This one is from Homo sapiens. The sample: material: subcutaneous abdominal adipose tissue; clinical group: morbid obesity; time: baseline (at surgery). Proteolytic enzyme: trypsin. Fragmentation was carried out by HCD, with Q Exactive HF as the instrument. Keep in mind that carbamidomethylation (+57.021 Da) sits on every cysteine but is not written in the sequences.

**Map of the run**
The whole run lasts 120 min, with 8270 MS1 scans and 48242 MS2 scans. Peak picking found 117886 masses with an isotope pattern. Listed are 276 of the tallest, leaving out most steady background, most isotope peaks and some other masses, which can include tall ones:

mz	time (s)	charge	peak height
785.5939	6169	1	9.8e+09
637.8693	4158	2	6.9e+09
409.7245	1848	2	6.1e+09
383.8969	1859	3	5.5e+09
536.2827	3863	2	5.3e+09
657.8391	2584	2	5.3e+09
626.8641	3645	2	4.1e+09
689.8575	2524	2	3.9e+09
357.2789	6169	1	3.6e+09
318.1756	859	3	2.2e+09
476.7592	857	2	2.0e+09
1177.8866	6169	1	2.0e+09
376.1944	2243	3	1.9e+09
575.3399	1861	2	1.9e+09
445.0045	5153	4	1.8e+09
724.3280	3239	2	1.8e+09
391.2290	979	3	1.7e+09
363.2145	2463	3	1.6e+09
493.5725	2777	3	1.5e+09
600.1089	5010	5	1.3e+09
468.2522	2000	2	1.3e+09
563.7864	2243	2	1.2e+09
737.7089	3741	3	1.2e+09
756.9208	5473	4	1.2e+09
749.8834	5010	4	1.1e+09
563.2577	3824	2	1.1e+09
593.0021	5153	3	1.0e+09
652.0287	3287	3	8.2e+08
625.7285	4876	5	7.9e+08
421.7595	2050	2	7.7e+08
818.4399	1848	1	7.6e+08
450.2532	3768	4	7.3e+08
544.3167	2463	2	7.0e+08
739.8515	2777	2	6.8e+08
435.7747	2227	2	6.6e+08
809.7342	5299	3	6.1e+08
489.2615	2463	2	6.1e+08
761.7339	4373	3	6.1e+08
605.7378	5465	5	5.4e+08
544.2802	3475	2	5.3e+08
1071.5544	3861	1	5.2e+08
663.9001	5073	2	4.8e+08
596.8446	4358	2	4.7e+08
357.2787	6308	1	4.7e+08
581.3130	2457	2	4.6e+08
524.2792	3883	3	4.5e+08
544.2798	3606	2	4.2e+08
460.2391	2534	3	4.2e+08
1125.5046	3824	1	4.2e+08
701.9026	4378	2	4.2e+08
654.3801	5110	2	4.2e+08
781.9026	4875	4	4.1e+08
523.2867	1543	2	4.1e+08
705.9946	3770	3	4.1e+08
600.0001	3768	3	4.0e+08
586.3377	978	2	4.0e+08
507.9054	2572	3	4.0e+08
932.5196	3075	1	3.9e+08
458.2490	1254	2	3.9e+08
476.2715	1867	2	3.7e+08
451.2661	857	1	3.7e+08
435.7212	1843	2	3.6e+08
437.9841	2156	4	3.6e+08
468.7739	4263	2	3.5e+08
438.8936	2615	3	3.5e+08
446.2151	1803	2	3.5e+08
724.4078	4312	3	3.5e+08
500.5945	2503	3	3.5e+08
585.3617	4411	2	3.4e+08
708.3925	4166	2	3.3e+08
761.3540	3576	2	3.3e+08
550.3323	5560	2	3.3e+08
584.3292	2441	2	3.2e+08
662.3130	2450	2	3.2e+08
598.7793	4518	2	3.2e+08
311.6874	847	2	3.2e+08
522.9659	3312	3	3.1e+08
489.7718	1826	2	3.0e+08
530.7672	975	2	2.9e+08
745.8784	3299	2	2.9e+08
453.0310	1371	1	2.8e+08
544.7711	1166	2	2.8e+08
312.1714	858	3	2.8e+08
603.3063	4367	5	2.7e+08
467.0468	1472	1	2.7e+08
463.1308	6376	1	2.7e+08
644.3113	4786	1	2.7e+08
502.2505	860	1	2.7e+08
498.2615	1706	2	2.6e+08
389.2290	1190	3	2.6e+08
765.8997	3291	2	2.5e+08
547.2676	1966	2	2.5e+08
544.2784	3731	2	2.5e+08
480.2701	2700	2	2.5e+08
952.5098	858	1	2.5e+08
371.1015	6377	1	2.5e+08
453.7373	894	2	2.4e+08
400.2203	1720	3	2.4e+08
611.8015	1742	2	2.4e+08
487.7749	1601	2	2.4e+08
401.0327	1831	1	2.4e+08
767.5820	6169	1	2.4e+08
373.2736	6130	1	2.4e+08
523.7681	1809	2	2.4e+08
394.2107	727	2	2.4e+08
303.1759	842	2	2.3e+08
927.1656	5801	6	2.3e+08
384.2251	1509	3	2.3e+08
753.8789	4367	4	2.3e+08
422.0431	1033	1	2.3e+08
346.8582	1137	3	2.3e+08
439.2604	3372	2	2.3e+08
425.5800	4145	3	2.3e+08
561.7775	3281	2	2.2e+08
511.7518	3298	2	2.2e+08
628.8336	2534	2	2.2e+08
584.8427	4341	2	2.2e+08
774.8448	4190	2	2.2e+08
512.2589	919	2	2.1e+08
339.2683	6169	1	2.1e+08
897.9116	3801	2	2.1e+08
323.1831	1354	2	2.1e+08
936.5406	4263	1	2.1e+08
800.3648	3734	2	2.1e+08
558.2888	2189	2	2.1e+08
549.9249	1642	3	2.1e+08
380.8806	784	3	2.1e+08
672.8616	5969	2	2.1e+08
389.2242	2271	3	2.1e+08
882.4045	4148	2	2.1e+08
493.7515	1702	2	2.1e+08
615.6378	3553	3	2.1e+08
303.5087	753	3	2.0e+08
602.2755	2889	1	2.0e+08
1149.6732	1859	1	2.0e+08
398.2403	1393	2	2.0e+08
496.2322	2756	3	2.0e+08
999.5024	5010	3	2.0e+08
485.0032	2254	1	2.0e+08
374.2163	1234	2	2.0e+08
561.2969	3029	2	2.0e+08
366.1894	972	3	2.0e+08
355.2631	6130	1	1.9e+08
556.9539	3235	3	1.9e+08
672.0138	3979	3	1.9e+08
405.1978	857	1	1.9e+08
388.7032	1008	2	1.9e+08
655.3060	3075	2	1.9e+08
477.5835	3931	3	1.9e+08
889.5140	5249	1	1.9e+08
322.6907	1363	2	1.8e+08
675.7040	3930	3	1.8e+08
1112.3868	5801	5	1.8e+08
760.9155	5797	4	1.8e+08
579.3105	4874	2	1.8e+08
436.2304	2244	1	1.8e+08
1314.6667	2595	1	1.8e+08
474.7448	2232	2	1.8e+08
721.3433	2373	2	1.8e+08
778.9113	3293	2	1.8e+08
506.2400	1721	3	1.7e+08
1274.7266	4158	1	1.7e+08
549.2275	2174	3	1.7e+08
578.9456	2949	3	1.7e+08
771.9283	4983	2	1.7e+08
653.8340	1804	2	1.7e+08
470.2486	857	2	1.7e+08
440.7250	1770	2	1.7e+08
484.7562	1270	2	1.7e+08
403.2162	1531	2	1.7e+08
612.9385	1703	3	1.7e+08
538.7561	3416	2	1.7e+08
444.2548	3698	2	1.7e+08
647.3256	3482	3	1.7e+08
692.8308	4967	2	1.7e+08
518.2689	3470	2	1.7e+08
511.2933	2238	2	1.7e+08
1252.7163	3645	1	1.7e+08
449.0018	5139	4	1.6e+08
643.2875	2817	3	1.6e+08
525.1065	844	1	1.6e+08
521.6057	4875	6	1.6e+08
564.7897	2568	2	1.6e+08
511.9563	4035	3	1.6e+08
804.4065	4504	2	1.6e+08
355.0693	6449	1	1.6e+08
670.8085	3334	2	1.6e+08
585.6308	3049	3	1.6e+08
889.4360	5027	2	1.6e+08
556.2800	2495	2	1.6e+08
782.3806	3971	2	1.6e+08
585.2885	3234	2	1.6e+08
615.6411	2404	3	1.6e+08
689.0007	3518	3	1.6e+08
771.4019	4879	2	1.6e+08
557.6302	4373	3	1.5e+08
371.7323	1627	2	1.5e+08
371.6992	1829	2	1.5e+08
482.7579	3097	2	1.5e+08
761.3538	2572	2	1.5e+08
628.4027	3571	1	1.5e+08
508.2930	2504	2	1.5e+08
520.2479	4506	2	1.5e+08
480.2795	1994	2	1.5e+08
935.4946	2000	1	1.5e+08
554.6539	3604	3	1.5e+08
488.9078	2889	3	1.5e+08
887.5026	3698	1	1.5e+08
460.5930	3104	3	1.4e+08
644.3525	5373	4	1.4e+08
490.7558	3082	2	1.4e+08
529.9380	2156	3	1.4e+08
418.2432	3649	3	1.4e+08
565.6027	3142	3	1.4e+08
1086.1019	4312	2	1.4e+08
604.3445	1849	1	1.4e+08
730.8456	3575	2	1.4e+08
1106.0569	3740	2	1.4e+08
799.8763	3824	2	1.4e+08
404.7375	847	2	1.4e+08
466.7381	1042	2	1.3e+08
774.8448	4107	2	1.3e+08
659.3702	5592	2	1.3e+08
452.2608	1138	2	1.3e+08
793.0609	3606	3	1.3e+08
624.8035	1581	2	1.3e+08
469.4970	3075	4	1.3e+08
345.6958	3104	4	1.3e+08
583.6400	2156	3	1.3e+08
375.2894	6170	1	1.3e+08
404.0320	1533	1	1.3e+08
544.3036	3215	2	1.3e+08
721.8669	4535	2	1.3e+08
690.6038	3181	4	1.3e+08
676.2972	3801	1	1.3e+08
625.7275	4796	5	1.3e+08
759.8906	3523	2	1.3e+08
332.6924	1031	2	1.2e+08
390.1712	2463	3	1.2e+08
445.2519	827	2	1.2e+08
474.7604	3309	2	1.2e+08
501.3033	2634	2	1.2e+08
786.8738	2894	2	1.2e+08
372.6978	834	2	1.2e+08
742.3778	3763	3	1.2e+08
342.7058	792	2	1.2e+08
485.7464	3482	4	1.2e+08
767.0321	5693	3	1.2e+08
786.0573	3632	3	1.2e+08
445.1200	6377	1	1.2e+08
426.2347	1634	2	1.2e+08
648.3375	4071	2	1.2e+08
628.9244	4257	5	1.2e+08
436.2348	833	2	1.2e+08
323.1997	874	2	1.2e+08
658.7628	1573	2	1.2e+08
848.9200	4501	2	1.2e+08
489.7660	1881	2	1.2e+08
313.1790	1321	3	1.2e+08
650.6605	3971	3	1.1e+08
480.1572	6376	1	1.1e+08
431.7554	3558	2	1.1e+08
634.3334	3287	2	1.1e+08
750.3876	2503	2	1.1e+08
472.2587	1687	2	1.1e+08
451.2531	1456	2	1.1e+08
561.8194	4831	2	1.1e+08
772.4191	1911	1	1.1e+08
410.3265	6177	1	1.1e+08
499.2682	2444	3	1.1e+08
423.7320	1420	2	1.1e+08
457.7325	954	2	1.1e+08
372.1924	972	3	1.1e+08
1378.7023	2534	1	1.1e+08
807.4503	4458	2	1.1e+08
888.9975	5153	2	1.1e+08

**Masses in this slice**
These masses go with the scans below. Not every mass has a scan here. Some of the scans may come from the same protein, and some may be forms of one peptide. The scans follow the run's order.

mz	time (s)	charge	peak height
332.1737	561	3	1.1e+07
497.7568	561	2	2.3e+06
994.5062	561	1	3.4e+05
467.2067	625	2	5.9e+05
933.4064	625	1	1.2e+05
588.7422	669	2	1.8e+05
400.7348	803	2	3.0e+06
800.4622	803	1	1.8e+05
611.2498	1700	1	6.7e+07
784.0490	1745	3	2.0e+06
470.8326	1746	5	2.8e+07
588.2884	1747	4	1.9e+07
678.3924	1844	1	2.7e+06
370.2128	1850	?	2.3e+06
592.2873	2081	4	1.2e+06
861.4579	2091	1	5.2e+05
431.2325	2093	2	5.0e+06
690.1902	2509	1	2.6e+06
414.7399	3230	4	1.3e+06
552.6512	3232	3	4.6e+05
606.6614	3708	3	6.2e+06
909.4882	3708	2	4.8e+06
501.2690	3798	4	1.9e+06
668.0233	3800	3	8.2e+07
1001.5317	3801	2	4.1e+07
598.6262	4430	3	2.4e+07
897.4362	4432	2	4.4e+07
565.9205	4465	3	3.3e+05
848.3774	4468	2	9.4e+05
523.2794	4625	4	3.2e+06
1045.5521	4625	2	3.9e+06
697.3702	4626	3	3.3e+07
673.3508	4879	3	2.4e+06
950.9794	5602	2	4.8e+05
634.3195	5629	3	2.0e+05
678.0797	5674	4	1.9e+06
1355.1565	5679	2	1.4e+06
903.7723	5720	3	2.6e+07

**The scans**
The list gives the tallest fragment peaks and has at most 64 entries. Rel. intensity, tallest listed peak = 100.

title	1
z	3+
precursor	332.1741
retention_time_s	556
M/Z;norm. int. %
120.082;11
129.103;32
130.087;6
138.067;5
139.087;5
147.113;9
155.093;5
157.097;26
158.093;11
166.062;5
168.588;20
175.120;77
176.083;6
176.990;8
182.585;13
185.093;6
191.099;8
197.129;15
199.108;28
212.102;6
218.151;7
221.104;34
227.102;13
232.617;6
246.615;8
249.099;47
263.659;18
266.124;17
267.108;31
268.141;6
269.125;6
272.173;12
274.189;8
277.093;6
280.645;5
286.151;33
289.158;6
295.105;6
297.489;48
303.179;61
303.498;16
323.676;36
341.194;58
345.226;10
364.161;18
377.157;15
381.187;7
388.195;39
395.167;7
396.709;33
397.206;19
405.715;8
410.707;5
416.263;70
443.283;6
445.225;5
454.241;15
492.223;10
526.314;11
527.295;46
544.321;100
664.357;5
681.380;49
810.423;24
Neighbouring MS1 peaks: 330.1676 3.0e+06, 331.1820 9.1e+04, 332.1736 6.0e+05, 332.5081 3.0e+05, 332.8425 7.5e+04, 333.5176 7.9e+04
Assignment: SPEHQLQR [very strong]
Source protein: Amine oxidase [copper-containing] 3 (AOC3, Q16853)
Peak labels: a2 157.097, y1-17 158.093, y1 175.120, b2 185.093, internal PE-28 199.108, internal PE 227.102, internal EH-18 249.099, internal HQ 266.124, internal EH 267.108, y2-17 286.151, y2 303.179, y5^2 341.194, internal PEH 364.161, internal EHQ-18 377.157, internal EHQ 395.167, y6-18^2 396.709, y6-17^2 397.206, y6^2 405.715, y3 416.263, y7^2 454.241, internal PEHQ 492.223, y4-18 526.314, y4-17 527.295, y4 544.321, y5-17 664.357, y5 681.380, y6 810.423

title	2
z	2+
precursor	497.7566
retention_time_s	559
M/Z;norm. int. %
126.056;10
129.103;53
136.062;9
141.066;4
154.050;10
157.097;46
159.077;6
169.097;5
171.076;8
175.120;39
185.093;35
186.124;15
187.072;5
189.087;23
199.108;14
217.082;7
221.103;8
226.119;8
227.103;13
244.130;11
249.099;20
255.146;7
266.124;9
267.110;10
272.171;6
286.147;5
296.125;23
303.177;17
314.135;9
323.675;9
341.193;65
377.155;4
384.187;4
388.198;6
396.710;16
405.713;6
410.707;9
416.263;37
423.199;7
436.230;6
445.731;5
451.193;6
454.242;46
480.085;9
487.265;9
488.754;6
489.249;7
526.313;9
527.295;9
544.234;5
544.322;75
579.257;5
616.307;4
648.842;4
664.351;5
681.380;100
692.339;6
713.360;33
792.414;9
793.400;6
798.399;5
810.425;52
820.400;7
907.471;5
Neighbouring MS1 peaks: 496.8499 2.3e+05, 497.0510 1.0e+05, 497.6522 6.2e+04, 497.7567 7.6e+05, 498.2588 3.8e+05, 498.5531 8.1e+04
Same neutral mass as scan 1, at another charge and at about the same time. Shared peaks include scan 1's y2, y3, y4, y5, y5^2, y6, y6^2 and y7^2.
Assignment: SPEHQLQR [very strong]
Source protein: Amine oxidase [copper-containing] 3 (AOC3, Q16853)
Peak labels: a2 157.097, y1 175.120, b2 185.093, internal PE-28 199.108, internal PE 227.103, internal EH-18 249.099, internal HQ 266.124, internal EH 267.110, b3-18 296.125, y2 303.177, b3 314.135, y5^2 341.193, y6-18^2 396.710, y6^2 405.713, b7^2 410.707, y3 416.263, a4 423.199, y7-17^2 445.731, b4 451.193, y7^2 454.242, prec-18^2 488.754, prec-17^2 489.249, y4-18 526.313, y4-17 527.295, y4 544.322, b5 579.257, y5-17 664.351, y5 681.380, b6 692.339, y6-18 792.414, y6-17 793.400, y6 810.425, b7 820.400, y7 907.471

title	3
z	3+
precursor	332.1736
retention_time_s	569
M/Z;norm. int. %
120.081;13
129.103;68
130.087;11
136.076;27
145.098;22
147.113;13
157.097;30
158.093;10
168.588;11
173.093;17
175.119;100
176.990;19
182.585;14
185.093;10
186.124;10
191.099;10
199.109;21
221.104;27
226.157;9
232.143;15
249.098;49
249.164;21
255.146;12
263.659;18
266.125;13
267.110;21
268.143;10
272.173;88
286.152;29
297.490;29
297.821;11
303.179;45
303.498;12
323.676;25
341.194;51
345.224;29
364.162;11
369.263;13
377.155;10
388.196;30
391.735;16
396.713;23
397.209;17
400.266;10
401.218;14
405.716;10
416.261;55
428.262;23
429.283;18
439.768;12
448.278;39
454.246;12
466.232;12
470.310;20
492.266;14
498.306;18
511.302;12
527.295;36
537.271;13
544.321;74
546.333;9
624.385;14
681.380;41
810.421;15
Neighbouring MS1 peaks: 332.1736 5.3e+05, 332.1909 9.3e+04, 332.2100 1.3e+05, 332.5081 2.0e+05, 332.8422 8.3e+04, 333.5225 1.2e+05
The same neutral mass as scan 2, at another charge and at about the same time. Recurring here: scan 2's y2, y3, y4, y5, y5^2, y6, y6^2 and y7^2.
Assignment: SPEHQLQR [very strong]
Source protein: Amine oxidase [copper-containing] 3 (AOC3, Q16853)
Peak labels: a2 157.097, y1-17 158.093, y1 175.119, b2 185.093, y2-17 286.152, y2 303.179, y5^2 341.194, internal PEH 364.162, y6-18^2 396.713, y6^2 405.716, y3 416.261, y7^2 454.246, y4-17 527.295, y4 544.321, y5 681.380, y6 810.421

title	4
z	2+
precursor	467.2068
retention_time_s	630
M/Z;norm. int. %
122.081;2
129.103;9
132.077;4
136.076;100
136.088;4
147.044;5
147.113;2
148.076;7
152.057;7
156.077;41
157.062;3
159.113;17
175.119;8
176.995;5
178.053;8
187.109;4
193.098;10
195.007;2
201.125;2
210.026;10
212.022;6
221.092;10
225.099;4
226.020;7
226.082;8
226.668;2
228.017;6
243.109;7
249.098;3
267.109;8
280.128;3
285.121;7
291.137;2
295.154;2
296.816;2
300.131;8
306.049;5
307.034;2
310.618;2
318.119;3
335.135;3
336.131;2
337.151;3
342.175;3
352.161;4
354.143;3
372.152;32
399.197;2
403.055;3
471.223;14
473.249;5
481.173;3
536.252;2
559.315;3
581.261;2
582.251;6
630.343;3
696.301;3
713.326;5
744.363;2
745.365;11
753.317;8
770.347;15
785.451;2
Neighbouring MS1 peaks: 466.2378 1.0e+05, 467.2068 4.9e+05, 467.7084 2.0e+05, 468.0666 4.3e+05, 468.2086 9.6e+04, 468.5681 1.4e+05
Assignment: YGNQVSEH [very strong]
Source protein: Amine oxidase [copper-containing] 3 (AOC3, Q16853)
Peak labels: immonium Y 136.076, y1 156.077, internal VS-28 159.113, internal VS 187.109, a2 193.098, b2 221.092, internal NQ 243.109, y2-18 267.109, y2 285.121, y5-18^2 291.137, internal GNQ 300.131, b3 335.135, y3-18 354.143, y3 372.152, internal GNQV 399.197, y4 471.223, y5-17 582.251, y6-17 696.301, y6 713.326, y7-17 753.317, y7 770.347

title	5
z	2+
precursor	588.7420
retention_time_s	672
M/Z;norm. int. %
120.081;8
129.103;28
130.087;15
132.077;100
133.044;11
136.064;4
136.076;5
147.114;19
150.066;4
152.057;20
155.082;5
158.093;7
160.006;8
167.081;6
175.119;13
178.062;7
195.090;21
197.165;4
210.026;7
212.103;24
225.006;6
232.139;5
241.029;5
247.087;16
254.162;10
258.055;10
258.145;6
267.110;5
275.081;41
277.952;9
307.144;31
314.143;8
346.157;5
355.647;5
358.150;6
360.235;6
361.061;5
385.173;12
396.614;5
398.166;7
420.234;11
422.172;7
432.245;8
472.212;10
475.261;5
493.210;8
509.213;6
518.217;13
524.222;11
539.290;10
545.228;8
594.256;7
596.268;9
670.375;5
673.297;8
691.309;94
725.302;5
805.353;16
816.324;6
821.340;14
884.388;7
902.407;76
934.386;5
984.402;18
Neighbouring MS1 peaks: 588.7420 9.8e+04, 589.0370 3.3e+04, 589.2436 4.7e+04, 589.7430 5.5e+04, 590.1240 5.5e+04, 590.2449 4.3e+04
Assignment: NCPNPTADCK [very strong]
Source protein: CD59 glycoprotein (CD59, P13987)
Peak labels: y1-18 129.103, y1-17 130.087, immonium C(cam) 133.044, y1 147.114, internal PN 212.103, a2 247.087, b2-17 258.055, b2 275.081, y2 307.144, y6^2 346.157, internal PTAD 385.173, y3 422.172, y4 493.210, y5 594.256, internal PNPTAD 596.268, y6-18 673.297, y6 691.309, y7 805.353, y8-18 884.388, y8 902.407

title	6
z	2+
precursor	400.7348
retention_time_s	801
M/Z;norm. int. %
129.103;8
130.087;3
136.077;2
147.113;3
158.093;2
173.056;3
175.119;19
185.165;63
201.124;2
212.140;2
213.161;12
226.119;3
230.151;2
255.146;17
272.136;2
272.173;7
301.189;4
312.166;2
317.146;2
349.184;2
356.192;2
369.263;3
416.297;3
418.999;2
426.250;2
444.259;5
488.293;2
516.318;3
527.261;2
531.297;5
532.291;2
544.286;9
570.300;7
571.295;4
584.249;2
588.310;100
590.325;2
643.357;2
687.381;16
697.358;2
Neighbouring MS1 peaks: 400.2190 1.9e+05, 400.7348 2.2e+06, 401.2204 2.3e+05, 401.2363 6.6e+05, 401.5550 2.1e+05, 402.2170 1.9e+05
Assignment: LVGSATPR [very strong]
Source protein: Amine oxidase [copper-containing] 3 (AOC3, Q16853)
Peak labels: y1-17 158.093, y1 175.119, a2 185.165, b2 213.161, y2-17 255.146, y2 272.173, internal GSAT 317.146, y3-17 356.192, y4-18 426.250, y4 444.259, y5 531.297, y6-18 570.300, y6 588.310, y7 687.381

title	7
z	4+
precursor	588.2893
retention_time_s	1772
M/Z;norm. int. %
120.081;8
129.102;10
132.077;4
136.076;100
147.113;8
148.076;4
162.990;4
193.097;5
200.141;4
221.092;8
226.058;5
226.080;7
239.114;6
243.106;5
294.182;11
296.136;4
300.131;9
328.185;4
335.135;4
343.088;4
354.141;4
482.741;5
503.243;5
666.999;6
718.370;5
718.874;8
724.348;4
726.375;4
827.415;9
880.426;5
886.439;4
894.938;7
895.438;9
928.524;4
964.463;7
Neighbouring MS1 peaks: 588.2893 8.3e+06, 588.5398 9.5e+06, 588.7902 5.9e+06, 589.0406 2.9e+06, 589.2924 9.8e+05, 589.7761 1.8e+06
Assignment: YGNQVSEHTLGTVHTHSAHFK [strong]
Source protein: Amine oxidase [copper-containing] 3 (AOC3, Q16853)
Peak labels: immonium F 120.081, y1-18 129.102, immonium Y 136.076, y1 147.113, a2 193.097, b2 221.092, internal HT 239.114, internal NQ 243.106, y2 294.182, internal HSA 296.136, internal GNQ 300.131, b3 335.135, internal SEH 354.141, y8^2 482.741, y13^2 718.370, y13^2 13C 718.874, y6 726.375, y7 827.415, y16-17^2 886.439, y16^2 894.938, y16^2 13C 895.438, y8 964.463

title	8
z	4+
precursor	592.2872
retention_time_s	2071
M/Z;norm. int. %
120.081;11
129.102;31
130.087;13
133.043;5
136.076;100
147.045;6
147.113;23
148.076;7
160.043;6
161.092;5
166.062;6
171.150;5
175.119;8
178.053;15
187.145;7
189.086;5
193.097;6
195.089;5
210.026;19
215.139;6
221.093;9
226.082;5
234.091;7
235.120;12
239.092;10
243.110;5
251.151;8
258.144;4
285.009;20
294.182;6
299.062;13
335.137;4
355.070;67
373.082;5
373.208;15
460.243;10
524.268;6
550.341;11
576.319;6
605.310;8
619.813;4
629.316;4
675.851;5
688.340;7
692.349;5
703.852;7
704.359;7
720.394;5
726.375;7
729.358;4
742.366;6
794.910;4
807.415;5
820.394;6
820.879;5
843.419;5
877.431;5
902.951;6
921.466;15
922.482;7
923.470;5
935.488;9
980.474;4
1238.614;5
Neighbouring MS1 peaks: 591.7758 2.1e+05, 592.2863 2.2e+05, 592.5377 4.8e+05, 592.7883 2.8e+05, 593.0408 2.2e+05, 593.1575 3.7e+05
Relative to scan 7, this peptide measures about 15.99 Da heavier. The peaks in common include scan 7's b2, b3, y1 and y2. Moved by the same mass, divided by the ion's charge: scan 7's y6 to 742.366, y7 to 843.419, y8 to 980.474, y13^2 to 726.375, y16^2 to 902.951.
Assignment: YGNQVSEHTLGTVHTHSAH[Oxidation]FK [moderate]
Source protein: Amine oxidase [copper-containing] 3 (AOC3, Q16853), if the peptide is right
Peak labels: immonium F 120.081, y1-18 129.102, y1-17 130.087, immonium Y 136.076, y1 147.113, a2 193.097, b2 221.093, internal GTV 258.144, y2 294.182, b3 335.137, internal TLGT 373.208, y5 605.310, y12^2 675.851, y13^2 726.375, y6 742.366, y14^2 794.910, y7 843.419, y16^2 902.951, y8 980.474

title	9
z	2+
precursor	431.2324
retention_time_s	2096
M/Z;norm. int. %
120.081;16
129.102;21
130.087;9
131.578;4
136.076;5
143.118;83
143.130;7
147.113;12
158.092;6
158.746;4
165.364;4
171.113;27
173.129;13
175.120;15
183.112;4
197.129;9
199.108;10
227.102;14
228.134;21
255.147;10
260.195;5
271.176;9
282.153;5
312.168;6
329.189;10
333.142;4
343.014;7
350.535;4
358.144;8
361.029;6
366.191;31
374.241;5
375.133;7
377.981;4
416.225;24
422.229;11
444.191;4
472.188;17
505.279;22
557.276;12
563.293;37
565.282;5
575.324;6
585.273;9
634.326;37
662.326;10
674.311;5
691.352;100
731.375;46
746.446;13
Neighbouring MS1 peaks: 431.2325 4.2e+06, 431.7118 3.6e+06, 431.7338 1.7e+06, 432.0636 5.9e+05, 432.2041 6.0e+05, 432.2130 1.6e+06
Assignment: GLGAFSGPR [very strong]
Source protein: Amine oxidase [copper-containing] 3 (AOC3, Q16853)
Peak labels: immonium F 120.081, a2 143.118, y1-17 158.092, b2 171.113, y1 175.120, b3 228.134, y2-17 255.147, y5^2 282.153, y3-17 312.168, y3 329.189, y4 416.225, prec-18^2 422.229, y5 563.293, y6 634.326, y7 691.352

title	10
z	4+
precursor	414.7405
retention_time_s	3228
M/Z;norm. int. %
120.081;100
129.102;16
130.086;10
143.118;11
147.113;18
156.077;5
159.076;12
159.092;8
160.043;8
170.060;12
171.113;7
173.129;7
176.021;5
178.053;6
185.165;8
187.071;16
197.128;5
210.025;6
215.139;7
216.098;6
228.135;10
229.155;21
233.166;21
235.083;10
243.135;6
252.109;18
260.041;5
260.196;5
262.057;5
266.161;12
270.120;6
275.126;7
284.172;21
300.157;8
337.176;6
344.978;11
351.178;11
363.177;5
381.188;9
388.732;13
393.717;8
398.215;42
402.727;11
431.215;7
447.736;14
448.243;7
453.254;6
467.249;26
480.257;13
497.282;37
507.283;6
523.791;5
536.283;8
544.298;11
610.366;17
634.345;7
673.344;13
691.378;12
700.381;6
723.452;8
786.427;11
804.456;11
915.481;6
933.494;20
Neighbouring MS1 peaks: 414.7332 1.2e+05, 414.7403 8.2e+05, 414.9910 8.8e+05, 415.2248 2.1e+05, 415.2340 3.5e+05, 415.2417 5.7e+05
Assignment: FLHHVGLELLVNHK [very strong]
Source protein: Amine oxidase [copper-containing] 3 (AOC3, Q16853)
Peak labels: immonium F 120.081, y1-18 129.102, y1-17 130.086, internal GL-28 143.118, y1 147.113, internal GL 171.113, internal LE-28 215.139, a2 233.166, internal LE 243.135, internal NH 252.109, y2-18 266.161, internal HH 275.126, y2 284.172, internal GLE 300.157, b6-18^2 337.176, internal VNH 351.178, y3-17 381.188, b7-18^2 393.717, b3 398.215, b7^2 402.727, internal HHVG 431.215, b8^2 467.249, y4-17 480.257, y4 497.282, b9^2 523.791, y5 610.366, b5 634.345, y6 723.452, b7 804.456, b8-18 915.481, b8 933.494

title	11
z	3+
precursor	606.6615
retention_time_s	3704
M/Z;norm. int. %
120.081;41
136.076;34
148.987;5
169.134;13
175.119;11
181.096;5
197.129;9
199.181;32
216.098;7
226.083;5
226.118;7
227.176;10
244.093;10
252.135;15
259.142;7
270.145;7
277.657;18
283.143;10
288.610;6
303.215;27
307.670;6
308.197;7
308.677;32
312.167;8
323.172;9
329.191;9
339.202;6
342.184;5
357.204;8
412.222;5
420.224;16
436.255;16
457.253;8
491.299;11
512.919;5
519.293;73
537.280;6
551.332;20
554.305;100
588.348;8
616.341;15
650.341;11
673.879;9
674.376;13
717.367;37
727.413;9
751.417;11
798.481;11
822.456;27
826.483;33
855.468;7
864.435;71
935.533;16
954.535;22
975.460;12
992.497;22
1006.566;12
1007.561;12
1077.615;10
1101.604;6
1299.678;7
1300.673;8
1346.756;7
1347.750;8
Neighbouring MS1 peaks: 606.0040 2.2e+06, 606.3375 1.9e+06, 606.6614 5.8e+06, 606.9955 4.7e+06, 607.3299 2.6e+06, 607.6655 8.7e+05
Assignment: VPPGPAPPLQFYPQGPR [very strong]
Source protein: Amine oxidase [copper-containing] 3 (AOC3, Q16853)
Peak labels: immonium F 120.081, immonium Y 136.076, a2 169.134, y1 175.119, b2 197.129, internal PQ 226.118, internal PPG 252.135, y5^2 277.657, internal PPL 308.197, y3-17 312.167, internal PGPA 323.172, y3 329.191, internal PLQ 339.202, internal PPGPA 420.224, internal PPLQ 436.255, y4 457.253, a6 491.299, b6 519.293, y5-17 537.280, y5 554.305, a7 588.348, b7 616.341, y11^2 650.341, y6 717.367, a9 798.481, b9 826.483, y7 864.435, b10 954.535, y8-17 975.460, y8 992.497, b11 1101.604, y11 1299.678, y11 13C 1300.673

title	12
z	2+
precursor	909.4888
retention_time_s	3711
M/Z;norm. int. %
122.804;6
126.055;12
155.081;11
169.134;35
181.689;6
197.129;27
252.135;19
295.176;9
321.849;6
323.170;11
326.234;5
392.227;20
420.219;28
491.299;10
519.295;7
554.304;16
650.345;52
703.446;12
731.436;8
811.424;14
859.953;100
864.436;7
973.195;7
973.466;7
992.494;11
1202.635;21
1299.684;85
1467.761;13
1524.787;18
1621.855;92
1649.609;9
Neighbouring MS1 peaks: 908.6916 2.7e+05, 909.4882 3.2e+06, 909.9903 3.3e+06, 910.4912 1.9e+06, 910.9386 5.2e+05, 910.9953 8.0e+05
Same neutral mass as scan 11, in a different charge state and at about the same time. Recurring here: scan 11's b2, b6, y5, y7, y8, y11 and y11^2.
Assignment: VPPGPAPPLQFYPQGPR [very strong]
Source protein: Amine oxidase [copper-containing] 3 (AOC3, Q16853)
Peak labels: internal PG 155.081, a2 169.134, b2 197.129, internal PPG 252.135, internal PGPA 323.170, a6 491.299, b6 519.295, y5 554.304, y11^2 650.345, y15^2 811.424, y16^2 859.953, y7 864.436, y8 992.494, y10 1202.635, y11 1299.684, y13 1467.761, y14 1524.787, y15 1621.855

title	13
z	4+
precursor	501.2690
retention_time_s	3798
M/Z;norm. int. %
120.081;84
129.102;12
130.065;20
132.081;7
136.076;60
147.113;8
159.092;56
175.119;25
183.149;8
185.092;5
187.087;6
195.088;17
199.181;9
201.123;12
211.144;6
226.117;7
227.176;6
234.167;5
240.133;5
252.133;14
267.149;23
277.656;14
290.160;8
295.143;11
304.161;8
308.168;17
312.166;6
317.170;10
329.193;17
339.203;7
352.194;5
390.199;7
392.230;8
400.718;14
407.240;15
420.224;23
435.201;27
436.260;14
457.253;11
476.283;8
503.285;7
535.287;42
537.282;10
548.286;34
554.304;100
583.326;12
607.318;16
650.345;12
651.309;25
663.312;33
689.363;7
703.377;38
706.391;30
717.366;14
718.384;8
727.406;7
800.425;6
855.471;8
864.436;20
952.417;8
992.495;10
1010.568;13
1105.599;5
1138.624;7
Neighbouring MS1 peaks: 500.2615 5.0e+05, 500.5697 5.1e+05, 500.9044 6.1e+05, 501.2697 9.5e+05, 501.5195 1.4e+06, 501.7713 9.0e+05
Against scan 12, the neutral mass is about 184.08 Da heavier. The peaks in common include scan 12's y5, y7, y8 and y11^2. Shifted by that mass: scan 12's b6 to 703.377 (b8 here).
Assignment: SPVPPGPAPPLQFYPQGPR [very strong]
Source protein: Amine oxidase [copper-containing] 3 (AOC3, Q16853)
Peak labels: immonium F 120.081, immonium Y 136.076, y1 175.119, internal PL-28 183.149, b2 185.092, internal PL 211.144, internal PQ 226.117, internal PPG 252.133, y5^2 277.656, y3-17 312.166, y3 329.193, internal PLQ 339.203, internal PPGPA 420.224, y4 457.253, internal PAPPL 476.283, b6 535.287, y5-17 537.282, y5 554.304, internal PPLQF 583.326, y11^2 650.345, b8 703.377, y6 717.366, b9 800.425, y7 864.436, y8 992.495, b11 1010.568, b12 1138.624

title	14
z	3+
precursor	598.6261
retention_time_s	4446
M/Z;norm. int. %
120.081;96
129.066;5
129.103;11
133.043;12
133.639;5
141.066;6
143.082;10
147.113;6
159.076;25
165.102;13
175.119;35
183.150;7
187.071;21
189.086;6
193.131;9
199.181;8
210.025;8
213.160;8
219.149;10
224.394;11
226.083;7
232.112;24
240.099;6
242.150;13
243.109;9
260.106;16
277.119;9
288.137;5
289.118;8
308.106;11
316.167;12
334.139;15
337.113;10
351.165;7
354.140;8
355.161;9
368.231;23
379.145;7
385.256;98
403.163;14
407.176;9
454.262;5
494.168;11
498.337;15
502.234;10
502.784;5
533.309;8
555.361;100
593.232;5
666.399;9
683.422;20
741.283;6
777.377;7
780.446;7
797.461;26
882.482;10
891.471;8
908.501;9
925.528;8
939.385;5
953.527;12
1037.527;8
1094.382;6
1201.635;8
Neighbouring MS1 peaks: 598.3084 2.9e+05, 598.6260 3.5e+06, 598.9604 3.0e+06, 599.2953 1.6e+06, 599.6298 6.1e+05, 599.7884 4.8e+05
Assignment: DAFCVFEQNQGLPLR [very strong]
Source protein: Amine oxidase [copper-containing] 3 (AOC3, Q16853)
Peak labels: immonium F 120.081, immonium C(cam) 133.043, a2 159.076, y1 175.119, b2 187.071, y3^2 193.131, internal CV-28 232.112, internal QN 243.109, internal CV 260.106, internal FE 277.119, internal FC 308.106, b3 334.139, y3-17 368.231, internal AFC 379.145, y3 385.256, internal FCV 407.176, b4 494.168, y4 498.337, y5 555.361, b5 593.232, y6-17 666.399, y6 683.422, y7 797.461, y8-17 908.501, y8 925.528, y9-17 1037.527, y10 1201.635

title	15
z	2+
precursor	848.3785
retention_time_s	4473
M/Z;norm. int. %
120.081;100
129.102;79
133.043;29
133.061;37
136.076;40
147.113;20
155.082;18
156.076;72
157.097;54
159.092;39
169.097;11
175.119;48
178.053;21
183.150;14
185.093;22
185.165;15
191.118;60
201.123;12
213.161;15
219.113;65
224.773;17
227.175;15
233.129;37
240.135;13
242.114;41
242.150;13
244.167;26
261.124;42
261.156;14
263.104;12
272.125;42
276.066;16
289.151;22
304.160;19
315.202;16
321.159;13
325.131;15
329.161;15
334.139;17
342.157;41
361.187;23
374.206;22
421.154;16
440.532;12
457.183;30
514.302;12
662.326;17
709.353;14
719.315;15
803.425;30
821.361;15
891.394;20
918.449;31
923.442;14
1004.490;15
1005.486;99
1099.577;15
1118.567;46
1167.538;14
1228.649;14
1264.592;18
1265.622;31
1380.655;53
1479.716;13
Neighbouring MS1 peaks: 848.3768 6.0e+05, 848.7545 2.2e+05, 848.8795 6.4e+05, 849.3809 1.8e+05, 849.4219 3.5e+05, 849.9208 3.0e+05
Assignment: GVDCPYLATYVDWH [very strong]
Source protein: Amine oxidase [copper-containing] 3 (AOC3, Q16853)
Peak labels: a2 129.102, immonium C(cam) 133.043, immonium Y 136.076, y1 156.076, b2 157.097, immonium W 159.092, b3 272.125, y2 342.157, internal PYL 374.206, internal CPY 421.154, y3 457.183, internal PYLATY 709.353, y5 719.315, y7 891.394, y8 1004.490, y9 1167.538, y10 1264.592

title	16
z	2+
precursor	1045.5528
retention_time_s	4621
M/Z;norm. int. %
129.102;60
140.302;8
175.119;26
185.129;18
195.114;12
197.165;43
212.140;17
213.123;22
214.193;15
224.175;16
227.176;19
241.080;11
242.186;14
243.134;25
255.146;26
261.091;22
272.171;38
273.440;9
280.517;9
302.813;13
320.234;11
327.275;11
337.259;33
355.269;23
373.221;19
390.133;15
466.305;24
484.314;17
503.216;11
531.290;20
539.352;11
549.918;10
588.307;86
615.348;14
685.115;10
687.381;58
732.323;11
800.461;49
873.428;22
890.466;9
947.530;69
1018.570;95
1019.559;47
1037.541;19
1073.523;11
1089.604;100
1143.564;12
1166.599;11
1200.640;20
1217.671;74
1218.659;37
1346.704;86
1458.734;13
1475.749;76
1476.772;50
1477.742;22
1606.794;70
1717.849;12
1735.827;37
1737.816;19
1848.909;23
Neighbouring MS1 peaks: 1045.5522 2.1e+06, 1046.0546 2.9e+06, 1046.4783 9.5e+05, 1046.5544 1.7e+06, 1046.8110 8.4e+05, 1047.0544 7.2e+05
Against scan 6, this peptide measures about 1289.64 Da heavier. Shared peaks include that scan's y1, y2, y5, y6 and y7.
Assignment: KLLEMEEQAAFLVGSATPR [very strong]
Source protein: Amine oxidase [copper-containing] 3 (AOC3, Q16853)
Peak labels: y1 175.119, a2 214.193, b2-18 224.175, internal LL 227.176, b2 242.186, internal LE 243.134, y2-17 255.146, internal EM 261.091, y2 272.171, a3 327.275, b3-18 337.259, b3 355.269, y3 373.221, internal EME 390.133, b4-18 466.305, b4 484.314, internal LEME 503.216, y5 531.290, y6 588.307, b5 615.348, y7 687.381, y8 800.461, b7 873.428, y9 947.530, y10 1018.570, y11 1089.604, b10 1143.564, y12-17 1200.640, y12 1217.671, y13 1346.704, y14-17 1458.734, y14 1475.749, y15 1606.794, y16-18 1717.849, y16 1735.827, y17 1848.909

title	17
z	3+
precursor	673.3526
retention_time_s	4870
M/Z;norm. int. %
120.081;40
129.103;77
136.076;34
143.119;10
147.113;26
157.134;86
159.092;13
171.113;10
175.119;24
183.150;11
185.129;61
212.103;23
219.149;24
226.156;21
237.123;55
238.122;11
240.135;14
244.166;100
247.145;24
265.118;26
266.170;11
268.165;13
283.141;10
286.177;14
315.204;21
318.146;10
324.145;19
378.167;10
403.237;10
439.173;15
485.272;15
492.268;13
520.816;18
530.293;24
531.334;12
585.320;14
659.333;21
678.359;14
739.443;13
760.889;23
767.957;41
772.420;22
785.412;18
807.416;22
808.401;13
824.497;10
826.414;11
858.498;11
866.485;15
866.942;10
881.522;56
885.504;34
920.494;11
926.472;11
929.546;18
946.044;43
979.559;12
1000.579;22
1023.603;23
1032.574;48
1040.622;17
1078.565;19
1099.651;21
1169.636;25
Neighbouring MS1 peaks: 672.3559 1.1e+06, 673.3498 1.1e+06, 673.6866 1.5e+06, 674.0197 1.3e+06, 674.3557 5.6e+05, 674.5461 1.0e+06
Assignment: LATYVDWHFLLESQAPK [very strong]
Source protein: Amine oxidase [copper-containing] 3 (AOC3, Q16853)
Peak labels: immonium F 120.081, y1-18 129.103, immonium Y 136.076, y1 147.113, a2 157.134, immonium W 159.092, b2 185.129, y2-18 226.156, internal TY-28 237.123, y2 244.166, internal TY 265.118, b3-18 268.165, b3 286.177, y3 315.204, internal WH 324.145, internal YVD 378.167, internal DWH 439.173, y5 530.293, y10^2 585.320, y6 659.333, y11^2 678.359, y7 772.420, y13^2 785.412, y14^2 866.942, y8 885.504, y9 1032.574, y10 1169.636

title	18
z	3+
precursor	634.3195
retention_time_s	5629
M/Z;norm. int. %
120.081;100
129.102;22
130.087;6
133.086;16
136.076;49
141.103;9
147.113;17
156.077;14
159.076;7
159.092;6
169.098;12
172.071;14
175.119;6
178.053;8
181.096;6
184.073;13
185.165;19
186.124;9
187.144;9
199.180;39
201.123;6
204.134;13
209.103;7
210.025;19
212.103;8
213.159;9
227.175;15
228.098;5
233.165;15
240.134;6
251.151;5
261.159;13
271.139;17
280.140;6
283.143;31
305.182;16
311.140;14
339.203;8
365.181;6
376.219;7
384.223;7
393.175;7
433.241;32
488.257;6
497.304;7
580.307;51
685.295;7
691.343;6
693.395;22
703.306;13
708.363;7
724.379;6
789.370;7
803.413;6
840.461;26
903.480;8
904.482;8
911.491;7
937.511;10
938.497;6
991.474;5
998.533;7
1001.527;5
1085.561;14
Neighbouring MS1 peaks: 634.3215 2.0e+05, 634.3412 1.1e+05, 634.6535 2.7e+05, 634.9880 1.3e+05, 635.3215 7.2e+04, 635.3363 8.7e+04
Assignment: FYATGYISSAFLFGATGK [very strong]
Source protein: Amine oxidase [copper-containing] 3 (AOC3, Q16853)
Peak labels: immonium F 120.081, y1-18 129.102, y1-17 130.087, immonium Y 136.076, y1 147.113, internal TG 159.076, y2-18 186.124, internal IS 201.123, y2 204.134, internal FL-28 233.165, internal FL 261.159, a2 283.143, y3 305.182, b2 311.140, y4 376.219, internal YATG 393.175, y5 433.241, y6 580.307, b6-18 685.295, y7 693.395, b6 703.306, y8 840.461, y9 911.491, y10 998.533, y11 1085.561

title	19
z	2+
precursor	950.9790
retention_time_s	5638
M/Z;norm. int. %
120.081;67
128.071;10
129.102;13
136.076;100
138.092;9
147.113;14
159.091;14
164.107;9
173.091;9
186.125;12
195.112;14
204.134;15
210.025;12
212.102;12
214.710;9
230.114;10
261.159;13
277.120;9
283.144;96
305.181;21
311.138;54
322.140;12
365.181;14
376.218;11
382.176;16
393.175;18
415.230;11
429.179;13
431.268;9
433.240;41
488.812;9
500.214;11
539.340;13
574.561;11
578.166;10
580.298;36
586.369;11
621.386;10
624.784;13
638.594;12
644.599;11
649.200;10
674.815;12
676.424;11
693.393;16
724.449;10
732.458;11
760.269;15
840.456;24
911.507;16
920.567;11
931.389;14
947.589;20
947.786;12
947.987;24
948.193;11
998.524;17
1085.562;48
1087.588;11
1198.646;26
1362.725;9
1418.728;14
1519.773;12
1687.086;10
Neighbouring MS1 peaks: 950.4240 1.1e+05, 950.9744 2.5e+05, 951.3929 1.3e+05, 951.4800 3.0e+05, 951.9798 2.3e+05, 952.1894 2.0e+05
Same neutral mass as scan 18, at another charge and at about the same time. The peaks in common include scan 18's y3, y4, y5, y7, y8, y9, y10 and y11.
Assignment: FYATGYISSAFLFGATGK [very strong]
Source protein: Amine oxidase [copper-containing] 3 (AOC3, Q16853)
Peak labels: immonium F 120.081, y1-18 129.102, immonium Y 136.076, y1 147.113, internal AT 173.091, y2-18 186.125, y2 204.134, internal ATG-18 212.102, internal ATG 230.114, internal FL 261.159, a2 283.144, y3 305.181, b2 311.138, internal TGY 322.140, y4 376.218, b3 382.176, internal YATG 393.175, y5-18 415.230, y5 433.240, y7 693.393, y8 840.456, y9 911.507, y10 998.524, y11 1085.562, y12 1198.646, y14 1418.728, y15 1519.773

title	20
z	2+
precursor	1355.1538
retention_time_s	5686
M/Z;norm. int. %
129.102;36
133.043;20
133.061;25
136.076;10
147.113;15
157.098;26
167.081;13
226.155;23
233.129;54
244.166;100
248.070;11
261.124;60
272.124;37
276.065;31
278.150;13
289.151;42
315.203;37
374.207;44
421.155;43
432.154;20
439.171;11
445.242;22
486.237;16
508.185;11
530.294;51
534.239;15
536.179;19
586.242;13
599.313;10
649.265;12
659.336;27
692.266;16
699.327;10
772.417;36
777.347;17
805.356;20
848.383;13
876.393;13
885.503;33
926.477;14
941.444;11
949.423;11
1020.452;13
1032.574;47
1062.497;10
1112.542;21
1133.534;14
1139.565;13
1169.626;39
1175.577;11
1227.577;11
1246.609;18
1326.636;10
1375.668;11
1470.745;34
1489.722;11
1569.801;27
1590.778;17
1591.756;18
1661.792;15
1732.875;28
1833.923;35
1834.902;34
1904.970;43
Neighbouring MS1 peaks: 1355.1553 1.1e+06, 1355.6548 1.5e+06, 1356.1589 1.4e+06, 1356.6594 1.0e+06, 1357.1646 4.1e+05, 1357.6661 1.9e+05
Relative to scan 17, this peptide measures about 691.26 Da heavier. Recurring here: scan 17's y2, y3, y5, y6, y7, y8, y9 and y10. Shifted by that mass: that scan's b2 to 876.393 (b8 here).
Assignment: GVDCPYLATYVDWHFLLESQAPK [very strong]
Source protein: Amine oxidase [copper-containing] 3 (AOC3, Q16853)
Peak labels: a2 129.102, immonium C(cam) 133.043, immonium Y 136.076, y1 147.113, b2 157.098, y2-18 226.155, internal PY-28 233.129, y2 244.166, internal DC-28 248.070, internal PY 261.124, b3 272.124, internal DC 276.065, y3 315.203, internal PYL 374.207, internal CPY 421.155, b4 432.154, internal DWH 439.171, internal PYLA 445.242, y5 530.294, internal CPYL 534.239, internal DCPY 536.179, internal DWHF 586.242, y6 659.336, b6 692.266, y7 772.417, b7 805.356, b8 876.393, y8 885.503, y9 1032.574, y19^2 1139.565, y10 1169.626, y22^2 1326.636, y12 1470.745, y13 1569.801, y14 1732.875, y15 1833.923, y16 1904.970

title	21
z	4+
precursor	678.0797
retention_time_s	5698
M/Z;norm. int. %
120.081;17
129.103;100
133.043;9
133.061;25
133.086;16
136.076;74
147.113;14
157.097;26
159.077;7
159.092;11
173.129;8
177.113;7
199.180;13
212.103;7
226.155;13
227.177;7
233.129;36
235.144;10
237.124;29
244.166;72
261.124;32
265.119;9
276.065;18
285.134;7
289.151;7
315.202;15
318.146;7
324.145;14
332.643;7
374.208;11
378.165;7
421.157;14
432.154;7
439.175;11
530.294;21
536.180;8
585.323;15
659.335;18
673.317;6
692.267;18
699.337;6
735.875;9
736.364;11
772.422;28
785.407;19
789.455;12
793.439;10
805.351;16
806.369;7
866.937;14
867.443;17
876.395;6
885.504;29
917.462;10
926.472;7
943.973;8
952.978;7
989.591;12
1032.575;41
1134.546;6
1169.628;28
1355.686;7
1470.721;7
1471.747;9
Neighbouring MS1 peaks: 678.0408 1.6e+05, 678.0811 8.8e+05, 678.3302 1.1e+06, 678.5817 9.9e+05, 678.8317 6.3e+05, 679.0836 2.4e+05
Same neutral mass as scan 20, at another charge and at about the same time. Shared peaks include scan 20's y3, y5, y6, y7, y8, y9, y10 and y12.
Assignment: GVDCPYLATYVDWHFLLESQAPK [very strong]
Source protein: Amine oxidase [copper-containing] 3 (AOC3, Q16853)
Peak labels: immonium F 120.081, a2 129.103, immonium C(cam) 133.043, immonium Y 136.076, y1 147.113, b2 157.097, immonium W 159.092, internal LL-28 199.180, y2-18 226.155, internal LL 227.177, internal PY-28 233.129, internal TY-28 237.124, y2 244.166, internal PY 261.124, internal TY 265.119, internal DC 276.065, internal HF 285.134, y3 315.202, internal WH 324.145, internal PYL 374.208, internal YVD 378.165, internal CPY 421.157, b4 432.154, internal DWH 439.175, y5 530.294, internal DCPY 536.180, y10^2 585.323, y6 659.335, b6 692.267, y12^2 735.875, y7 772.422, y13^2 785.407, b7 805.351, y14^2 866.937, y14^2 13C 867.443, b8 876.395, y8 885.504, y15^2 917.462, y16-18^2 943.973, y16^2 952.978, y9 1032.575, y10 1169.628, y12 1470.721

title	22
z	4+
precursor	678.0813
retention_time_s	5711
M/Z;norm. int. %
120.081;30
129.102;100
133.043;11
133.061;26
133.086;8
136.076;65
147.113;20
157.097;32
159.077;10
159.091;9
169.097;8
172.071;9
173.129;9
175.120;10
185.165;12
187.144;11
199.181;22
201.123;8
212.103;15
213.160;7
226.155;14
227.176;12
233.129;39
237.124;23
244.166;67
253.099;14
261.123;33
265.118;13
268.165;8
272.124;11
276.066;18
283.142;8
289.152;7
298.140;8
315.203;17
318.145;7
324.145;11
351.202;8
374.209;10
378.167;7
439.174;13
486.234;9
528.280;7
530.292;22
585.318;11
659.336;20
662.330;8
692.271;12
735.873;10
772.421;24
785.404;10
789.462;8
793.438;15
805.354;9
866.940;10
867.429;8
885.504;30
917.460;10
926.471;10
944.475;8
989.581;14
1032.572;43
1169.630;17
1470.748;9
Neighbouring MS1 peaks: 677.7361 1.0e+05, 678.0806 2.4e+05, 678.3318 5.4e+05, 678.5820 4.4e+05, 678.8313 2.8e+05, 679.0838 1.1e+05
The same neutral mass as scan 20, at another charge and at about the same time. Recurring here: that scan's y3, y5, y6, y7, y8, y9, y10 and y12.
Assignment: GVDCPYLATYVDWHFLLESQAPK [very strong]
Source protein: Amine oxidase [copper-containing] 3 (AOC3, Q16853)
Peak labels: immonium F 120.081, a2 129.102, immonium C(cam) 133.043, immonium Y 136.076, y1 147.113, b2 157.097, immonium W 159.091, internal AP 169.097, internal LL-28 199.181, y2-18 226.155, internal LL 227.176, internal PY-28 233.129, internal TY-28 237.124, y2 244.166, internal PY 261.123, internal TY 265.118, b3 272.124, internal DC 276.066, y3 315.203, internal WH 324.145, internal PYL 374.209, internal YVD 378.167, internal DWH 439.174, y5 530.292, y10^2 585.318, y6 659.336, b6 692.271, y12^2 735.873, y7 772.421, y13^2 785.404, b7 805.354, y14^2 866.940, y8 885.504, y15^2 917.460, y16-17^2 944.475, y9 1032.572, y10 1169.630, y12 1470.748

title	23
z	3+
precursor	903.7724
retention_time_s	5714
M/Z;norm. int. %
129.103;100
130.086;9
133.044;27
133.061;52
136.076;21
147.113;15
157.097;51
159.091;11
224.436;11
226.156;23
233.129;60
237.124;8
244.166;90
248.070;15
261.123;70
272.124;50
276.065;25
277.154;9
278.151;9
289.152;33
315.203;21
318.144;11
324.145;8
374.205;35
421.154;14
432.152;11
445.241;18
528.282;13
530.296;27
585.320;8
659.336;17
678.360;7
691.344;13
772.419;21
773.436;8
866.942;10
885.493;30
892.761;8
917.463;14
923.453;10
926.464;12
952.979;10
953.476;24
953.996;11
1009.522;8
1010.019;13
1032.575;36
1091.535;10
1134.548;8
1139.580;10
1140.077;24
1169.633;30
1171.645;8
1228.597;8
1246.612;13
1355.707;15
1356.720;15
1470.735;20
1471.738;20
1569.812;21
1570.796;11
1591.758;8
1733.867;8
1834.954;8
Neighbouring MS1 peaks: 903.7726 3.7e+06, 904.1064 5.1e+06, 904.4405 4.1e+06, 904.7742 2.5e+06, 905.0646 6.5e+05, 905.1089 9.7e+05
The same neutral mass as scan 22, in a different charge state and at about the same time. The peaks in common include scan 22's y6, y7, y9, y10, y10^2, y12, y14^2 and y15^2.
Assignment: GVDCPYLATYVDWHFLLESQAPK [very strong]
Source protein: Amine oxidase [copper-containing] 3 (AOC3, Q16853)
Peak labels: a2 129.103, y1-17 130.086, immonium C(cam) 133.044, immonium Y 136.076, y1 147.113, b2 157.097, immonium W 159.091, y2-18 226.156, internal PY-28 233.129, y2 244.166, internal DC-28 248.070, internal PY 261.123, b3 272.124, internal DC 276.065, internal YL 277.154, y3 315.203, internal WH 324.145, internal PYL 374.205, internal CPY 421.154, b4 432.152, internal PYLA 445.241, y5 530.296, y10^2 585.320, y6 659.336, y11^2 678.360, y7 772.419, y14^2 866.942, y15^2 917.463, y16^2 952.979, y17^2 1009.522, y17^2 13C 1010.019, y9 1032.575, y19^2 1139.580, y19^2 13C 1140.077, y10 1169.633, y11 1355.707, y11 13C 1356.720, y12 1470.735, y12 13C 1471.738, y13 1569.812

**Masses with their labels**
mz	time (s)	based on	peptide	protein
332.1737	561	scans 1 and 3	SPEHQLQR	AOC3
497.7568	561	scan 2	SPEHQLQR	AOC3
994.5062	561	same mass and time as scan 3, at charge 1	SPEHQLQR	AOC3
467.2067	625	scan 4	YGNQVSEH	AOC3
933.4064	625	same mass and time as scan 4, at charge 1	YGNQVSEH	AOC3
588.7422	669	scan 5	NCPNPTADCK	CD59
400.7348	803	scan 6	LVGSATPR	AOC3
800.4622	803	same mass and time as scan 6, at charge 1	LVGSATPR	AOC3
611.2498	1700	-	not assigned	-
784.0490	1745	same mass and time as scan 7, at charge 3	YGNQVSEHTLGTVHTHSAHFK	AOC3
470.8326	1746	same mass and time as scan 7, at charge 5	YGNQVSEHTLGTVHTHSAHFK	AOC3
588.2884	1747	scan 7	YGNQVSEHTLGTVHTHSAHFK	AOC3
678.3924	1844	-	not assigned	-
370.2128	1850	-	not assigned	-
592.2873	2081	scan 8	YGNQVSEHTLGTVHTHSAH[Oxidation]FK (uncertain)	AOC3, if the peptide is right
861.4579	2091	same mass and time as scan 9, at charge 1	GLGAFSGPR	AOC3
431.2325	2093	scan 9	GLGAFSGPR	AOC3
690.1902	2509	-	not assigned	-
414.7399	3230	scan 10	FLHHVGLELLVNHK	AOC3
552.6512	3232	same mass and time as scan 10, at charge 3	FLHHVGLELLVNHK	AOC3
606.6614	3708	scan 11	VPPGPAPPLQFYPQGPR	AOC3
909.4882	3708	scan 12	VPPGPAPPLQFYPQGPR	AOC3
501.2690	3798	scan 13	SPVPPGPAPPLQFYPQGPR	AOC3
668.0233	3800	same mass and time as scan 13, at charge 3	SPVPPGPAPPLQFYPQGPR	AOC3
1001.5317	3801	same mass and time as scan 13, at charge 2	SPVPPGPAPPLQFYPQGPR	AOC3
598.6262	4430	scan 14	DAFCVFEQNQGLPLR	AOC3
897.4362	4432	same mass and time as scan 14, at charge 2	DAFCVFEQNQGLPLR	AOC3
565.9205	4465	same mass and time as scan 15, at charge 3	GVDCPYLATYVDWH	AOC3
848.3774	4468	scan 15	GVDCPYLATYVDWH	AOC3
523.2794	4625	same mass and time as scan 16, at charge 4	KLLEMEEQAAFLVGSATPR	AOC3
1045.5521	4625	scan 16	KLLEMEEQAAFLVGSATPR	AOC3
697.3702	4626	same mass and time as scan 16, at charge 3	KLLEMEEQAAFLVGSATPR	AOC3
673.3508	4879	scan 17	LATYVDWHFLLESQAPK	AOC3
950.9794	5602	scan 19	FYATGYISSAFLFGATGK	AOC3
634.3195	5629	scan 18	FYATGYISSAFLFGATGK	AOC3
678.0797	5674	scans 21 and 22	GVDCPYLATYVDWHFLLESQAPK	AOC3
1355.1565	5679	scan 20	GVDCPYLATYVDWHFLLESQAPK	AOC3
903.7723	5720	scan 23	GVDCPYLATYVDWHFLLESQAPK	AOC3

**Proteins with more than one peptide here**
- Scans 1, 2, 3, 4, 6, 7, 9, 10, 11, 12, 13, 14, 15, 16, 17, 18, 19, 20, 21, 22 and 23: 14 peptides of Amine oxidase [copper-containing] 3 (AOC3, Q16853). These scans cover residues 239-252, 304-322, 340-348, 401-423, 427-441, 489-527, 554-561 and 567-585 of its 763 residues. Scan 8 may belong here too.